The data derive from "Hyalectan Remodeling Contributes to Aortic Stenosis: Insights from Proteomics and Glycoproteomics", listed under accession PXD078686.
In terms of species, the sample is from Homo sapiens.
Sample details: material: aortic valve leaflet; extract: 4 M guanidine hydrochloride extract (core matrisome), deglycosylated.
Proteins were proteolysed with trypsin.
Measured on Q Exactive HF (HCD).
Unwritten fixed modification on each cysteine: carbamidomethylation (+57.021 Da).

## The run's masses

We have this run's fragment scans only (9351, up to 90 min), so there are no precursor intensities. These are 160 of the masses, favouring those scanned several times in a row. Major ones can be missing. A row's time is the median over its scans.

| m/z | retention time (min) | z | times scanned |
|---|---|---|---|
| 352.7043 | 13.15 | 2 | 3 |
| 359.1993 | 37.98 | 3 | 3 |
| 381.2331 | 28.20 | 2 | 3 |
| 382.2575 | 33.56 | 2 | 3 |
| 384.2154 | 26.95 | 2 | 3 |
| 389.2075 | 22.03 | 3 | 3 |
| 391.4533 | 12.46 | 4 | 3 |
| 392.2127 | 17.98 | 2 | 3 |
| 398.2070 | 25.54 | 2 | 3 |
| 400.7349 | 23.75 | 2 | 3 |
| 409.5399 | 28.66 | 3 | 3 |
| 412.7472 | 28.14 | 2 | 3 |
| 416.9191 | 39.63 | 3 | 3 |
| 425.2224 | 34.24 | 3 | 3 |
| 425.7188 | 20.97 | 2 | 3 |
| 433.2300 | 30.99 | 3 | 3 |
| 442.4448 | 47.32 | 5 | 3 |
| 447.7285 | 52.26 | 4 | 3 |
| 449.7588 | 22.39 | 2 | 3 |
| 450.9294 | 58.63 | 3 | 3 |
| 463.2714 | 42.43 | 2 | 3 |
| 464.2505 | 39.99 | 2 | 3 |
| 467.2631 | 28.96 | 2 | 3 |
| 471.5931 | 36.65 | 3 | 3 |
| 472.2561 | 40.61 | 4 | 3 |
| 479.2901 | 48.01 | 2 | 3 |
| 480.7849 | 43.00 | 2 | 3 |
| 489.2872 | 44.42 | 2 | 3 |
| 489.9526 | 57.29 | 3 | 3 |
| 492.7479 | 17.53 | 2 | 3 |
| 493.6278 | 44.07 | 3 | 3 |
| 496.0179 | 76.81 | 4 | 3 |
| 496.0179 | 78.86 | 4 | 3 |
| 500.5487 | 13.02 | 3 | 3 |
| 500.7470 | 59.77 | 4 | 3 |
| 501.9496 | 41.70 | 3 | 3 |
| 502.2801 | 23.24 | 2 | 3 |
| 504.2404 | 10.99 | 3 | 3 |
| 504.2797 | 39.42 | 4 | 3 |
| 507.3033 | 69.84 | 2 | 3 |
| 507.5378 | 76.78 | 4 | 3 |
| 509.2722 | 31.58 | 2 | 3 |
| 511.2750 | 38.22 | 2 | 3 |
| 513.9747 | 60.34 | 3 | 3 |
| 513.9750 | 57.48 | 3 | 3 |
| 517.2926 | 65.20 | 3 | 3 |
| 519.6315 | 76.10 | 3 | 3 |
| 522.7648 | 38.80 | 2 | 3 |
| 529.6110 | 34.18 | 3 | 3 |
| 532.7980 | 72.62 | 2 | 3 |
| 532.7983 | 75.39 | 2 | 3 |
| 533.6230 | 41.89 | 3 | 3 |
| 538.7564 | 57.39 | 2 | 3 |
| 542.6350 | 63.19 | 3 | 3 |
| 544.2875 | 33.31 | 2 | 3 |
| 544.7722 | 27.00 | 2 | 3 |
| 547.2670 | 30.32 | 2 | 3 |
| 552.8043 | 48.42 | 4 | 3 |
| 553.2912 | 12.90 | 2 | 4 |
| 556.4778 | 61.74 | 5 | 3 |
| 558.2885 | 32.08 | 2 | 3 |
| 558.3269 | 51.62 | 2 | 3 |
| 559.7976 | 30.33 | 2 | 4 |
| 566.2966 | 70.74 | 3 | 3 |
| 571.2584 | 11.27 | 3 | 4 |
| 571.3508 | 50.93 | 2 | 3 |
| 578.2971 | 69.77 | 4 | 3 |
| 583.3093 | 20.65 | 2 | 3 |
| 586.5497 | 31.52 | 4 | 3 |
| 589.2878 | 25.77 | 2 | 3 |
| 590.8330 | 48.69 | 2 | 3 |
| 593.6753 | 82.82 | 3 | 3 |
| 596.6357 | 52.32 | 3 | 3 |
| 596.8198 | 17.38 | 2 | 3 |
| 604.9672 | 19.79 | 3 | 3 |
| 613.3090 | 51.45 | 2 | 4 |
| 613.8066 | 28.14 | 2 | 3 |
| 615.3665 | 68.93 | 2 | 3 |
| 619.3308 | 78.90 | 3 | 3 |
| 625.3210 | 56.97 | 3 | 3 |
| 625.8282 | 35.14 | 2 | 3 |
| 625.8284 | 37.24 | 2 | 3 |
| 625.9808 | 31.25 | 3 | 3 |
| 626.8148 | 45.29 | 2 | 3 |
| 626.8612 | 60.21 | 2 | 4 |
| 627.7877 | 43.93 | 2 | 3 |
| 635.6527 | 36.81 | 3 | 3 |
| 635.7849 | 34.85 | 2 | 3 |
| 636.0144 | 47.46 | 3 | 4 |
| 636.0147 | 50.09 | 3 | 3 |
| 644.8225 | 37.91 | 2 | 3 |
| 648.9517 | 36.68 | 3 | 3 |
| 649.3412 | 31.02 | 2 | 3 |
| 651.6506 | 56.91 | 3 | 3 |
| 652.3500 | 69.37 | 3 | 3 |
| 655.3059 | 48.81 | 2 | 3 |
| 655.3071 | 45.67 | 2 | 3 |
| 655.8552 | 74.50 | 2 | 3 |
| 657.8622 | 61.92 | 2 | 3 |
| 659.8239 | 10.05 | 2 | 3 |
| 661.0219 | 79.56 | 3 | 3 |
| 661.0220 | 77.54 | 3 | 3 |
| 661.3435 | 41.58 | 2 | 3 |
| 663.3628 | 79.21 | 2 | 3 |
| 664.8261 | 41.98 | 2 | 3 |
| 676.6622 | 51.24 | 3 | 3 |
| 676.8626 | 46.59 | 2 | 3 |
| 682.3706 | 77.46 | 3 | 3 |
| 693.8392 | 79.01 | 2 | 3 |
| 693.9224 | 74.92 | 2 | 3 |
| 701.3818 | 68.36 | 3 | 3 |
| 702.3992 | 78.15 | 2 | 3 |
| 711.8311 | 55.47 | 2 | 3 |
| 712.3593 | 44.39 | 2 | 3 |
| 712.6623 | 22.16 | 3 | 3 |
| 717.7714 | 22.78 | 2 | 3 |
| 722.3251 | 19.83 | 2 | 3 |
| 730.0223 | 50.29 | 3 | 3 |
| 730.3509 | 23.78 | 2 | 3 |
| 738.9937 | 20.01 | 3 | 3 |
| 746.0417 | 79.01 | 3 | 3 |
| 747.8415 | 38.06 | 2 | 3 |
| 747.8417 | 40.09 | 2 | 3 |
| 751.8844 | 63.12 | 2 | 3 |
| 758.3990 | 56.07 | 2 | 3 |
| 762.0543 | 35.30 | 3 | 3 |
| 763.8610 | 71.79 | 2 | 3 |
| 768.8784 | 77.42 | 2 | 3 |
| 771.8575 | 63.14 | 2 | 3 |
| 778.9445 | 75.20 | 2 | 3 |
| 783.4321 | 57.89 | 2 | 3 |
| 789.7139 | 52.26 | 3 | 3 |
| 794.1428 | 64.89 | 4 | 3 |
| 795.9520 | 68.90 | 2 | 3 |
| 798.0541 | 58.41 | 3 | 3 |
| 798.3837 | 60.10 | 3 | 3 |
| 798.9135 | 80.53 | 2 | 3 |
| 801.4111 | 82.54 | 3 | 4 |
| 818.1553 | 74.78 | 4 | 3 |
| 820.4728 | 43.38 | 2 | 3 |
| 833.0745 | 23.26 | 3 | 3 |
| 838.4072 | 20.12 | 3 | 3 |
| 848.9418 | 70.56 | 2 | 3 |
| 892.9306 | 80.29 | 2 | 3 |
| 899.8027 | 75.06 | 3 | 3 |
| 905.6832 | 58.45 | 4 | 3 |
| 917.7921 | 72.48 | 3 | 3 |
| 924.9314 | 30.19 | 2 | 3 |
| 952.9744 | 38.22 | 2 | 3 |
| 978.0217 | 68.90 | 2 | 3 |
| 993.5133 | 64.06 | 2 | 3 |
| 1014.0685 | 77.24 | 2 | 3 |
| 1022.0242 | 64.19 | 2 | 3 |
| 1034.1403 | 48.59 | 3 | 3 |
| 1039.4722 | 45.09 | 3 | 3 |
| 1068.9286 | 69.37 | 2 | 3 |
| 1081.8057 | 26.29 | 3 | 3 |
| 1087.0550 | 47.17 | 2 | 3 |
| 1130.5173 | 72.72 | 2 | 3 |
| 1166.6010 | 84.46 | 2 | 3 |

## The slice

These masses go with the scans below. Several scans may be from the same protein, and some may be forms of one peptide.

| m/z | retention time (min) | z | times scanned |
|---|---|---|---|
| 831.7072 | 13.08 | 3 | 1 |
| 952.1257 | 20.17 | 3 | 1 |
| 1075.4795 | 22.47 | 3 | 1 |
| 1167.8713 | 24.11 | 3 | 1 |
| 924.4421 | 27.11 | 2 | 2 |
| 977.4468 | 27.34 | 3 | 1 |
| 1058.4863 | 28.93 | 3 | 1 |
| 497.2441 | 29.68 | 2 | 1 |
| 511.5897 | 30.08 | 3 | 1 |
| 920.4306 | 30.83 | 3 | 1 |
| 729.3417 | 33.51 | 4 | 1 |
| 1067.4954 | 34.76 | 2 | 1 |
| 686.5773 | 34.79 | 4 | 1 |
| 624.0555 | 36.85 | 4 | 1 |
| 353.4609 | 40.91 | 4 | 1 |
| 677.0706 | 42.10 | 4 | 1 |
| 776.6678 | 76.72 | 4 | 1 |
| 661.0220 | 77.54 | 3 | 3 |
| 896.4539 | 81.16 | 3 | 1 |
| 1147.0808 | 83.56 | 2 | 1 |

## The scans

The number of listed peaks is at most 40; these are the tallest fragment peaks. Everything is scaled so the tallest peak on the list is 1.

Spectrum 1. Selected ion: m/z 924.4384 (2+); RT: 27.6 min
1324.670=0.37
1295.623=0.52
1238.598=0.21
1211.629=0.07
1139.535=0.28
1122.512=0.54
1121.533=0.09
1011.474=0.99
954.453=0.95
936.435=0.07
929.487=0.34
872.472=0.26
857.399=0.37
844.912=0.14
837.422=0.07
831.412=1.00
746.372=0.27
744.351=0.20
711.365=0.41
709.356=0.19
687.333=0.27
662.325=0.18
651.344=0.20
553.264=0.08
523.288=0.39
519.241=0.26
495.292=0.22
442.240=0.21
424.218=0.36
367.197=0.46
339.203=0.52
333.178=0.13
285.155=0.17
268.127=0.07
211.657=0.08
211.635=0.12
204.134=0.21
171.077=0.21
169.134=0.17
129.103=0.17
Identified fragments: none
Call: none found

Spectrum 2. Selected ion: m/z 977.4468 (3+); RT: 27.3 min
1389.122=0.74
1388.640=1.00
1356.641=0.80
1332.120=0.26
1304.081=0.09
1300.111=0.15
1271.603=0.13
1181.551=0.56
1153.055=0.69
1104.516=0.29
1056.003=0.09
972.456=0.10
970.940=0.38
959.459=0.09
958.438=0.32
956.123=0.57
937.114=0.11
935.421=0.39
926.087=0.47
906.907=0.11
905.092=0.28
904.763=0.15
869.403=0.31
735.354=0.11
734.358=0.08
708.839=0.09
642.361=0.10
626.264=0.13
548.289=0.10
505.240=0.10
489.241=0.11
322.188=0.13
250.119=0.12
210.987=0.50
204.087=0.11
Identified fragments: 489.24: y5; 708.84: y15(2+); 906.91: y19(2+); 935.42: y20(2+); 970.94: y21(2+); 1056.00: y23(2+); 1104.52: y24(2+); 1153.06: y25(2+); 1181.55: y26(2+); 1332.12: y29(2+); 1388.64: y30(2+); 626.26: b7; 972.46: b21(2+); 1300.11: y29-64(2+); 1356.64: y30-64(2+); 250.12: b3-18; 505.24: b6-64; 956.12: parent-64(3+)
Call: GPP[Oxidation]GPM[Oxidation]GPPGLAGPP[Oxidation]GESGREGAP[Oxidation]GAEGSP[Oxidation]GR (prob. 35%); none of these (prob. 65%)

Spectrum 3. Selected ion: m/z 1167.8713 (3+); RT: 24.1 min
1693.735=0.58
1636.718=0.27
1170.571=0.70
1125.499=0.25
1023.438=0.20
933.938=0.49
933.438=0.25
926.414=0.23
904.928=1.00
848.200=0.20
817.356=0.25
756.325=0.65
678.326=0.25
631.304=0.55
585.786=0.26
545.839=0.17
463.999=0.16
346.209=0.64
Identified fragments: 346.21: y4; 631.30: y7; 817.36: y9; 1170.57: y13; 585.79: y13(2+); 678.33: y15(2+); 904.93: y20(2+); 933.44: y21(2+); 756.33: b8; 926.41: b10; 1023.44: b11; 1636.72: b18; 1693.74: b19; 933.94: y21(2+)+i
Call: GAP[Oxidation]GDRGEP[Oxidation]GPP[Oxidation]GPAGFAGPP[Oxidation]GADGQPGAKGEP[Oxidation]GDAGAK (prob. 30%); none of these (prob. 70%)

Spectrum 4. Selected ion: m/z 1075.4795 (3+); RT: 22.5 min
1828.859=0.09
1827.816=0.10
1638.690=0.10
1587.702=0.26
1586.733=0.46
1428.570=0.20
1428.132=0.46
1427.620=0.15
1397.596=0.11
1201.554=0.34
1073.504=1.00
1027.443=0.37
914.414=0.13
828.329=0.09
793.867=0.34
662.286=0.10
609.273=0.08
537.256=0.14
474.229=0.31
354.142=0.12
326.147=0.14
Identified fragments: 474.23: y4; 662.29: y6; 1073.50: y10; 537.26: y10(2+); 1201.55: y12; 1586.73: y16; 793.87: y16(2+); 1827.82: y19; 914.41: y19(2+); 1427.62: y31(2+); 1397.60: b17; 1638.69: b20; 354.14: b5-17; 1428.13: y31(2+)+i
Call: GANGAP[Oxidation]GNDGAKGDAGAP[Oxidation]GAP[Oxidation]GSQGAP[Oxidation]GLQGMP[Oxidation]GER (prob. 30%); none of these (prob. 70%)

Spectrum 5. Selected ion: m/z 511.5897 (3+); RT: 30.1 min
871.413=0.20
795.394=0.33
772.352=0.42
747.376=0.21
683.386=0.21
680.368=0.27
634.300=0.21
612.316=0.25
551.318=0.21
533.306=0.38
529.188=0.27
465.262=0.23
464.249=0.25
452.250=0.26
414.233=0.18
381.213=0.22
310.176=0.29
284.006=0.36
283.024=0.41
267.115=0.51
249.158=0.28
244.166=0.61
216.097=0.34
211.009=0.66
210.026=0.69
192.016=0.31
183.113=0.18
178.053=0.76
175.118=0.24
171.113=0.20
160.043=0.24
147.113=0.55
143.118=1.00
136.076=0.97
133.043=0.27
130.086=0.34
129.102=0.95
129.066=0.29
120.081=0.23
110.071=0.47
Identified fragments: 147.11: y1; 310.18: y2; 381.21: y3; 452.25: y4; 551.32: y5; 465.26: y8(2+); 216.10: b2; 129.10: y1-18; 130.09: y1-17; 110.07: imm(H); 136.08: imm(Y)
Call: TNEQMHQLVAAYK (prob. 99%)

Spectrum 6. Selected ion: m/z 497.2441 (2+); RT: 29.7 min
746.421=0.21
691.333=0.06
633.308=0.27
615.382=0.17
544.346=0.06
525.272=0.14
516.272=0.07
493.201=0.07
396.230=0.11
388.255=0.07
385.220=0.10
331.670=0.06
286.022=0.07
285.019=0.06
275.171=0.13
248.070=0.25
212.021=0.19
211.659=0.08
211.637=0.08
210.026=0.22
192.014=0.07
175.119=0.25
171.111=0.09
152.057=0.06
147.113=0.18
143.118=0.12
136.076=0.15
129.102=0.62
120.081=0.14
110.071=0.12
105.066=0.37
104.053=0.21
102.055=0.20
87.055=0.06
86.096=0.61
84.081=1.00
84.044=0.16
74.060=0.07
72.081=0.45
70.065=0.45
Identified fragments: 147.11: y1; 275.17: y3; 388.26: y4; 544.35: y6; 615.38: y7; 746.42: y8; 248.07: b2; 129.10: y1-18; 72.08: imm(V); 84.08: imm(K-17); 86.10: imm(L/I); 104.05: imm(M)
Call: SCMAGVLGAK (prob. 99%)

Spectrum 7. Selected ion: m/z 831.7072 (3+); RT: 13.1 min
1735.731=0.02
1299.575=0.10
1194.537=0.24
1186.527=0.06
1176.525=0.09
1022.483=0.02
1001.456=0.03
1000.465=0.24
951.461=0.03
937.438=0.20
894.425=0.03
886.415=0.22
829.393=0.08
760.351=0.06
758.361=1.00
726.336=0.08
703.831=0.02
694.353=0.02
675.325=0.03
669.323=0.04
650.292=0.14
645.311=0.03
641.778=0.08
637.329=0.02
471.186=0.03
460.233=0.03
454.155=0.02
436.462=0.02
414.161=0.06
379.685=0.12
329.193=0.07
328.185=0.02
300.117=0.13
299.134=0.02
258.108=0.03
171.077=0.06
Identified fragments: 329.19: y3; 460.23: y4; 645.31: y6; 758.36: y7; 379.69: y7(2+); 829.39: y8; 886.42: y9; 1000.47: y10; 1186.53: y12; 1299.58: y13; 650.29: y13(2+); 937.44: b11; 1194.54: b14; 641.78: y13-17(2+); 1176.53: b14-18; 171.08: internal-P[Oxidation]G; 258.11: internal-P[Oxidation]GS; 299.13: internal-P[Oxidation]GQ; 300.12: internal-GEP[Oxidation]; 414.16: internal-P[Oxidation]GEN; 471.19: internal-P[Oxidation]GENG
Call: GDAGPAGPKGEP[Oxidation]GSP[Oxidation]GENGAP[Oxidation]GQMGPR (prob. 35%); none of these (prob. 65%)

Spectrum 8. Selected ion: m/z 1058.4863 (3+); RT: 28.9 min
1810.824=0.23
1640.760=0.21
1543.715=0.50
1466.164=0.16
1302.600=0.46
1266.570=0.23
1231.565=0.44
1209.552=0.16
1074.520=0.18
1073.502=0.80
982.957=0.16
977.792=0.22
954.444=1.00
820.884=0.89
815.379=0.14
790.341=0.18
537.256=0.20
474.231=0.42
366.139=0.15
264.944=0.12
Identified fragments: 474.23: y4; 790.34: y7; 1073.50: y10; 537.26: y10(2+); 1231.57: y12; 1302.60: y13; 1543.72: y16; 1640.76: y17; 820.88: y17(2+); 1810.82: y19; 954.44: y20(2+); 982.96: y21(2+); 1466.16: y32(2+); 1209.55: b15; 1266.57: b16
Call: GGAGP[Oxidation]P[Oxidation]GP[Oxidation]EGGKGAAGPP[Oxidation]GPP[Oxidation]GAAGTP[Oxidation]GLQGMP[Oxidation]GER (prob. 35%); none of these (prob. 65%)

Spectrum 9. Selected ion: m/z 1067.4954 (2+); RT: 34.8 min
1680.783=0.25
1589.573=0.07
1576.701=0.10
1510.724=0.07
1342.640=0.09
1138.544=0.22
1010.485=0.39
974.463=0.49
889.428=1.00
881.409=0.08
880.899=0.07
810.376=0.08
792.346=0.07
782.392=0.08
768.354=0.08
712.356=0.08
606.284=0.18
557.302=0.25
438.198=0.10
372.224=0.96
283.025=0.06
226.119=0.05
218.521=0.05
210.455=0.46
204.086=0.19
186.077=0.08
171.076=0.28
Identified fragments: 372.22: y4; 557.30: y6; 1010.49: y11; 1138.54: y13; 1342.64: y15; 1510.72: y17; 1680.78: y19; 889.43: y20(2+); 974.46: y22(2+); 792.35: b9; 880.90: y20-17(2+); 171.08: internal-P[Oxidation]G; 226.12: internal-QP; 438.20: internal-P[Oxidation]GPP[Oxidation]G
Call: GEP[Oxidation]GPP[Oxidation]GPAGFAGPP[Oxidation]GADGQPGAK (prob. 35%); none of these (prob. 65%)

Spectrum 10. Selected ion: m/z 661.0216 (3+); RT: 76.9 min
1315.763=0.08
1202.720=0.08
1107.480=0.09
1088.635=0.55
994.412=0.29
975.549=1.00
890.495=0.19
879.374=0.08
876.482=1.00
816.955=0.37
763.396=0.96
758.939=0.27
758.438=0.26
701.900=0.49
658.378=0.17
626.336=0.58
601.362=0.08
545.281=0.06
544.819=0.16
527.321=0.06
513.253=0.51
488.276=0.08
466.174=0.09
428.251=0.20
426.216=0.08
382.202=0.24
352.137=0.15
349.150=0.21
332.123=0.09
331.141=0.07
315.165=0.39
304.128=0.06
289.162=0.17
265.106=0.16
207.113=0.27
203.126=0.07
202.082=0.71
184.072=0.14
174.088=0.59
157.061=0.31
Identified fragments: none
Call: unassigned

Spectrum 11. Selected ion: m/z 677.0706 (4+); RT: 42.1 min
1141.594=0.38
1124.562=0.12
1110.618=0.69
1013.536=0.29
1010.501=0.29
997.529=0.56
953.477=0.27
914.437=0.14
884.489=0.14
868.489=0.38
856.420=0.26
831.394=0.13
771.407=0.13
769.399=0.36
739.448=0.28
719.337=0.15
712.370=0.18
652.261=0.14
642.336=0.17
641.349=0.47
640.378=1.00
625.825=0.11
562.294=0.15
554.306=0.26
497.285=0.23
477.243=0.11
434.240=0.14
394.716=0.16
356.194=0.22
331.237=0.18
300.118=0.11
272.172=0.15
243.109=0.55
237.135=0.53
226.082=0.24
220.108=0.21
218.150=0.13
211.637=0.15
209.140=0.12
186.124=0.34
Identified fragments: 272.17: y2; 497.29: y5; 554.31: y6; 641.35: y7; 712.37: y8; 769.40: y9; 856.42: y10; 953.48: y11; 477.24: y11(2+); 1010.50: y12; 719.34: y16(2+); 914.44: b10; 300.12: internal-P[Oxidation]GE; 356.19: internal-GLQG
Call: GFSGLQGPP[Oxidation]GPP[Oxidation]GSP[Oxidation]GEQGPSGASGPAGPR (prob. 35%); none of these (prob. 65%)

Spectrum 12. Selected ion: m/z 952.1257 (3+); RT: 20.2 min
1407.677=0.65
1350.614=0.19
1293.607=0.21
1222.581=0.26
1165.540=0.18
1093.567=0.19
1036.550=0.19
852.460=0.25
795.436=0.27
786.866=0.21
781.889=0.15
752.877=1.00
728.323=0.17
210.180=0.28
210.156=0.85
Identified fragments: 795.44: y8; 852.46: y9; 1036.55: y11; 1093.57: y12; 1407.68: y16; 752.88: y17(2+); 1222.58: b14; 1293.61: b15; 1350.61: b16
Call: GAP[Oxidation]GEKGEGGPP[Oxidation]GVAGPP[Oxidation]GGSGP[Oxidation]AGPP[Oxidation]GPQGVK (prob. 30%); none of these (prob. 70%)

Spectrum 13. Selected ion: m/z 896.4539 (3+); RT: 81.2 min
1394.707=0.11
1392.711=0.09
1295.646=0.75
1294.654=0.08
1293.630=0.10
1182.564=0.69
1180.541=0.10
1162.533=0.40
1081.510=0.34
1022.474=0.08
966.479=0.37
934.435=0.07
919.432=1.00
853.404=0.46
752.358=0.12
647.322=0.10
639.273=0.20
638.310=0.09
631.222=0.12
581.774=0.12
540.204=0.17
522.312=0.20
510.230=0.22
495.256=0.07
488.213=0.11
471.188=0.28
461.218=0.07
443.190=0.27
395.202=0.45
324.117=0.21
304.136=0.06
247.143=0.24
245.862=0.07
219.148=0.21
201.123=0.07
Identified fragments: none
Call: unknown

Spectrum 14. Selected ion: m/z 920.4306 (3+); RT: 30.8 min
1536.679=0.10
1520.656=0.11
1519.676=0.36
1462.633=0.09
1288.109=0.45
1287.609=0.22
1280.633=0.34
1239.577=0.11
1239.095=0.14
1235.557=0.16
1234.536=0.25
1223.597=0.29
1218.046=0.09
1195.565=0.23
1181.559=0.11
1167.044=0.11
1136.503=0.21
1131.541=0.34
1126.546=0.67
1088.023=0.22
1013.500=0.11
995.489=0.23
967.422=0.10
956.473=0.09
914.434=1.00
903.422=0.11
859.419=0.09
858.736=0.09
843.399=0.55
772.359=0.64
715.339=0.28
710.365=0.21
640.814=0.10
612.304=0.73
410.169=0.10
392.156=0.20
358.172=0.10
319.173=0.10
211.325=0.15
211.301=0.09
Identified fragments: 319.17: y3; 715.34: y7; 358.17: y7(2+); 772.36: y8; 843.40: y9; 956.47: y10; 1013.50: y11; 1126.55: y12; 1223.60: y13; 612.30: y13(2+); 1280.63: y14; 640.81: y14(2+); 1088.02: y23(2+); 1131.54: y24(2+); 1167.04: y25(2+); 1195.57: y26(2+); 1239.10: y27(2+); 1287.61: y28(2+); 858.74: y28(3+); 1536.68: b17; 995.49: y11-18; 410.17: b5-17; 967.42: b11-17; 1234.54: b14-17; 1462.63: b16-17; 1519.68: b17-17; 914.43: parent-18(3+); 1288.11: y28(2+)+i
Call: QGPSGASGERGPP[Oxidation]GPMGPP[Oxidation]GLAGPP[Oxidation]GESGR (prob. 60%); none of these (prob. 40%)

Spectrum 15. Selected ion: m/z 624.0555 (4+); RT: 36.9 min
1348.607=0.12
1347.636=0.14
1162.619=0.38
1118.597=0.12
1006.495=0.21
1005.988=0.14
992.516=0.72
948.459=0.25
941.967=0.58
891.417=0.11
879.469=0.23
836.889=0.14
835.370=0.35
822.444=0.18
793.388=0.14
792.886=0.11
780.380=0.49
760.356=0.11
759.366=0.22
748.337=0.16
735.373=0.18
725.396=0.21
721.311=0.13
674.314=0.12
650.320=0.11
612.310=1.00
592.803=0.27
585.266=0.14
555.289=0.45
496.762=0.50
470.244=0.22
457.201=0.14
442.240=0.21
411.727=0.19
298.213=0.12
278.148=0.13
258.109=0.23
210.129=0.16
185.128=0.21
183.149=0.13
Identified fragments: 442.24: y4; 555.29: y5; 278.15: y5(2+); 612.31: y6; 725.40: y7; 822.44: y8; 411.73: y8(2+); 879.47: y9; 992.52: y10; 496.76: y10(2+); 780.38: y25(3+); 674.31: b16-17(2+)
Call: GPVGPSGPP[Oxidation]GKDGTSGHP[Oxidation]GPIGP[Oxidation]P[Oxidation]GPR (prob. 30%); none of these (prob. 70%)

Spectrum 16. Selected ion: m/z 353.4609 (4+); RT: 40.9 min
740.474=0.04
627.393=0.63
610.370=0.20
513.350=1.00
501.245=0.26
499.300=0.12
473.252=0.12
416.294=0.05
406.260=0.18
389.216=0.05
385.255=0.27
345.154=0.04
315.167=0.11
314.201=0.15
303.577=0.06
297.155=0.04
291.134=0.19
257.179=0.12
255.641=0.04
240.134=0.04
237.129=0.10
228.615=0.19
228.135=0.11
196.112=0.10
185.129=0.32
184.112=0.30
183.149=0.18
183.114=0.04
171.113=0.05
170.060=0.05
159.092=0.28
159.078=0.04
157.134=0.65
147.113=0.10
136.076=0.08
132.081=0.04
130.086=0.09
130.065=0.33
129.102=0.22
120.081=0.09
Identified fragments: 147.11: y1; 416.29: y3; 513.35: y4; 257.18: y4(2+); 627.39: y5; 314.20: y5(2+); 740.47: y6; 406.26: y7(2+); 315.17: b3; 501.25: b4; 129.10: y1-18; 130.09: y1-17; 610.37: y5-17; 297.16: b3-18; 473.25: a4; 157.13: internal-AL-28; 171.11: internal-VA; 185.13: internal-AL; 228.14: internal-LN; 159.09: imm(W)
Call: KGEWVALNPLRK (prob. 99%)

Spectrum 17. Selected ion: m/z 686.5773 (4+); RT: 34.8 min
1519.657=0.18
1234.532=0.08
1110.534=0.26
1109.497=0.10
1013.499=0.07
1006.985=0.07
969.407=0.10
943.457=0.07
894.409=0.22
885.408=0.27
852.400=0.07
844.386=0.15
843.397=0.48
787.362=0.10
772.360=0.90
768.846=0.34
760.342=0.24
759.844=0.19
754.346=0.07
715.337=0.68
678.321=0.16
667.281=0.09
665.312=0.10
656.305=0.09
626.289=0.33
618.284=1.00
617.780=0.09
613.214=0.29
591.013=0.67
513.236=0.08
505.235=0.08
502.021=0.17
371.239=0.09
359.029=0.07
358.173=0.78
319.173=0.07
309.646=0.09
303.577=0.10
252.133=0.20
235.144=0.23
Identified fragments: 319.17: y3; 505.24: y5; 618.28: y6; 309.65: y6(2+); 715.34: y7; 358.17: y7(2+); 772.36: y8; 843.40: y9; 1013.50: y11; 626.29: b14(2+); 768.85: b17(2+); 894.41: b20(2+); 754.35: y8-18; 1234.53: b14-17; 617.78: b14-17(2+); 1519.66: b17-17; 759.84: b17-18(2+); 760.34: b17-17(2+); 885.41: b20-18(2+); 252.13: internal-GPP
Call: QGPSGASGERGPP[Oxidation]GPMGPPGLAGPP[Oxidation]GESGR (prob. 35%); none of these (prob. 65%)

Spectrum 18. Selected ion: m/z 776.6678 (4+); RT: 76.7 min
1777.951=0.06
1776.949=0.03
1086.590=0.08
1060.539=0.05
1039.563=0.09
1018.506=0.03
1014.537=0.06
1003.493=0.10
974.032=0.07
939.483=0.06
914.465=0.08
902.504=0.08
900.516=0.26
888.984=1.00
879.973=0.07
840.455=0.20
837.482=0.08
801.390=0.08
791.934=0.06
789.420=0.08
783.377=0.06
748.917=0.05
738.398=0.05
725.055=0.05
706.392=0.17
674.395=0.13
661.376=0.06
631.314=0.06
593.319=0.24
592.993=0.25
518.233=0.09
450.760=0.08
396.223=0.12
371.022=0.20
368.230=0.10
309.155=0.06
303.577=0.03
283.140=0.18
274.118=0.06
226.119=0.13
Identified fragments: 674.40: y6; 789.42: y7; 902.50: y8; 1039.56: y9; 791.93: y14(2+); 840.46: y15(2+); 1776.95: y16; 888.98: y16(2+); 592.99: y16(3+); 974.03: y18(2+); 1086.59: y20(2+); 879.97: y16-18(2+); 226.12: internal-PQ; 283.14: internal-PQG; 396.22: internal-IPQG; 1777.95: y16+i
Call: IADTN[Deamidated]ITSIPQGLPPSLTELHLDGNKISR selected as M+2 (prob. 75%); IADTNITSIPQGLPPSLTELHLDGNKISR selected as M+3 (prob. 15%)

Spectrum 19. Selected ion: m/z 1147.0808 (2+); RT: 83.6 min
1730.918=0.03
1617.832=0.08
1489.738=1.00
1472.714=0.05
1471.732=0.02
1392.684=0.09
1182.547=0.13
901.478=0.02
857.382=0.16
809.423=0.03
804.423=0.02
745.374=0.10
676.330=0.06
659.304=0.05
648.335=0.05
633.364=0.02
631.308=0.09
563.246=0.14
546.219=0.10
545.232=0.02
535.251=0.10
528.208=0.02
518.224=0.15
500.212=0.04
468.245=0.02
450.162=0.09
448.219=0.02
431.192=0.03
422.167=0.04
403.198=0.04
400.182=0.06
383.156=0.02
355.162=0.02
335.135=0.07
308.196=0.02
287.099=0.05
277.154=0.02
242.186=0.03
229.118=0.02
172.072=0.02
Identified fragments: 857.38: y6; 1182.55: y9; 1392.68: y11; 1489.74: y12; 745.37: y12(2+); 1617.83: y13; 809.42: y13(2+); 1730.92: y14; 229.12: b2; 400.18: b4; 563.25: b5; 676.33: b6; 804.42: b7; 901.48: b8; 1471.73: y12-18; 1472.71: y12-17; 383.16: b4-17; 545.23: b5-18; 546.22: b5-17; 659.30: b6-17; 535.25: a5; 648.34: a6; 172.07: internal-GN; 242.19: internal-LK; 277.15: internal-YL; 287.10: internal-DGN; 308.20: internal-PPI; 335.14: internal-GNY; 448.22: internal-GNYL; 450.16: internal-DGNY; 633.36: internal-PPIPLD
Call: LDGNYLKPPIPLDLMMCFR (prob. 90%)

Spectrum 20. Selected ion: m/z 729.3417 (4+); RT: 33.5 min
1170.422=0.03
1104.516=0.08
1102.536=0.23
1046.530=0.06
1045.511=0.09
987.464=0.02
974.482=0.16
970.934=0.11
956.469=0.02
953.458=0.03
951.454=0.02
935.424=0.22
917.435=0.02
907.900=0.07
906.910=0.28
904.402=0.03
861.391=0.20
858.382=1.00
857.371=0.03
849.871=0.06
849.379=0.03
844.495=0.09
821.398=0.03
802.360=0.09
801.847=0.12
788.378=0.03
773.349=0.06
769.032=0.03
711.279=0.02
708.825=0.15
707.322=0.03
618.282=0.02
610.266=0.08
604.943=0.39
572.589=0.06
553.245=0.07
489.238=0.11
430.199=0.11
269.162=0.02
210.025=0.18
Identified fragments: 489.24: y5; 618.28: y6; 430.20: y9(2+); 708.83: y15(2+); 773.35: y16(2+); 858.38: y18(2+); 572.59: y18(3+); 906.91: y19(2+); 604.94: y19(3+); 935.42: y20(2+); 970.93: y21(2+); 1104.52: y24(2+); 769.03: y25(3+); 553.25: b6; 610.27: b7; 707.32: b8; 861.39: b10; 974.48: b11; 1045.51: b12; 1102.54: b13; 849.38: y18-18(2+); 849.87: y18-17(2+); 956.47: b11-18
Call: GPP[Oxidation]GPMGPPGLAGPP[Oxidation]GESGREGAP[Oxidation]GAEGSP[Oxidation]GR (prob. 30%); none of these (prob. 70%)

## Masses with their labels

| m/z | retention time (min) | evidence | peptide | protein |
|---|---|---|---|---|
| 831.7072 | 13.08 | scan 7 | GDAGPAGPKGEP[Oxidation]GSP[Oxidation]GENGAP[Oxidation]GQMGPR (only a guess) | COL1A1, if the peptide is right |
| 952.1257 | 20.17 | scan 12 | GAP[Oxidation]GEKGEGGPP[Oxidation]GVAGPP[Oxidation]GGSGP[Oxidation]AGPP[Oxidation]GPQGVK (only a guess) | COL3A1, if the peptide is right |
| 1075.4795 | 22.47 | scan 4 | GANGAP[Oxidation]GNDGAKGDAGAP[Oxidation]GAP[Oxidation]GSQGAP[Oxidation]GLQGMP[Oxidation]GER (only a guess) | COL1A1, if the peptide is right |
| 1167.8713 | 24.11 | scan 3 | GAP[Oxidation]GDRGEP[Oxidation]GPP[Oxidation]GPAGFAGPP[Oxidation]GADGQPGAKGEP[Oxidation]GDAGAK (only a guess) | COL1A1, if the peptide is right |
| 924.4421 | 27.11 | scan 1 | no label | - |
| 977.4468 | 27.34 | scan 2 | GPP[Oxidation]GPM[Oxidation]GPPGLAGPP[Oxidation]GESGREGAP[Oxidation]GAEGSP[Oxidation]GR (only a guess) | COL1A1, if the peptide is right |
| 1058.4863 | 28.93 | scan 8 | GGAGP[Oxidation]P[Oxidation]GP[Oxidation]EGGKGAAGPP[Oxidation]GPP[Oxidation]GAAGTP[Oxidation]GLQGMP[Oxidation]GER (only a guess) | COL3A1, if the peptide is right |
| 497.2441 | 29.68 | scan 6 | SCMAGVLGAK | FBLN2 |
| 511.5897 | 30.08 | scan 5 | TNEQMHQLVAAYK | ANXA6 |
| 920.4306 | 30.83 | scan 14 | QGPSGASGERGPP[Oxidation]GPMGPP[Oxidation]GLAGPP[Oxidation]GESGR (uncertain) | COL1A1, if the peptide is right |
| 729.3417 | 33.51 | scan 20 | GPP[Oxidation]GPMGPPGLAGPP[Oxidation]GESGREGAP[Oxidation]GAEGSP[Oxidation]GR (only a guess) | COL1A1, if the peptide is right |
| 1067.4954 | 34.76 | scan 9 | GEP[Oxidation]GPP[Oxidation]GPAGFAGPP[Oxidation]GADGQPGAK (only a guess) | COL1A1, if the peptide is right |
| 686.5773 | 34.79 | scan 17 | QGPSGASGERGPP[Oxidation]GPMGPPGLAGPP[Oxidation]GESGR (only a guess) | COL1A1, if the peptide is right |
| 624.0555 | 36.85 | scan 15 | GPVGPSGPP[Oxidation]GKDGTSGHP[Oxidation]GPIGP[Oxidation]P[Oxidation]GPR (only a guess) | COL3A1, if the peptide is right |
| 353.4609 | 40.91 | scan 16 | KGEWVALNPLRK | CFH |
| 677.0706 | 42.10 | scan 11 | GFSGLQGPP[Oxidation]GPP[Oxidation]GSP[Oxidation]GEQGPSGASGPAGPR (only a guess) | COL1A1, if the peptide is right |
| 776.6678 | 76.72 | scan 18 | IADTN[Deamidated]ITSIPQGLPPSLTELHLDGNKISR selected as M+2 (uncertain) | DCN |
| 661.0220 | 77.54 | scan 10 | no label | - |
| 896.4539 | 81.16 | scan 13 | no label | - |
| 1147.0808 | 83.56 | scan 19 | LDGNYLKPPIPLDLMMCFR | PRELP |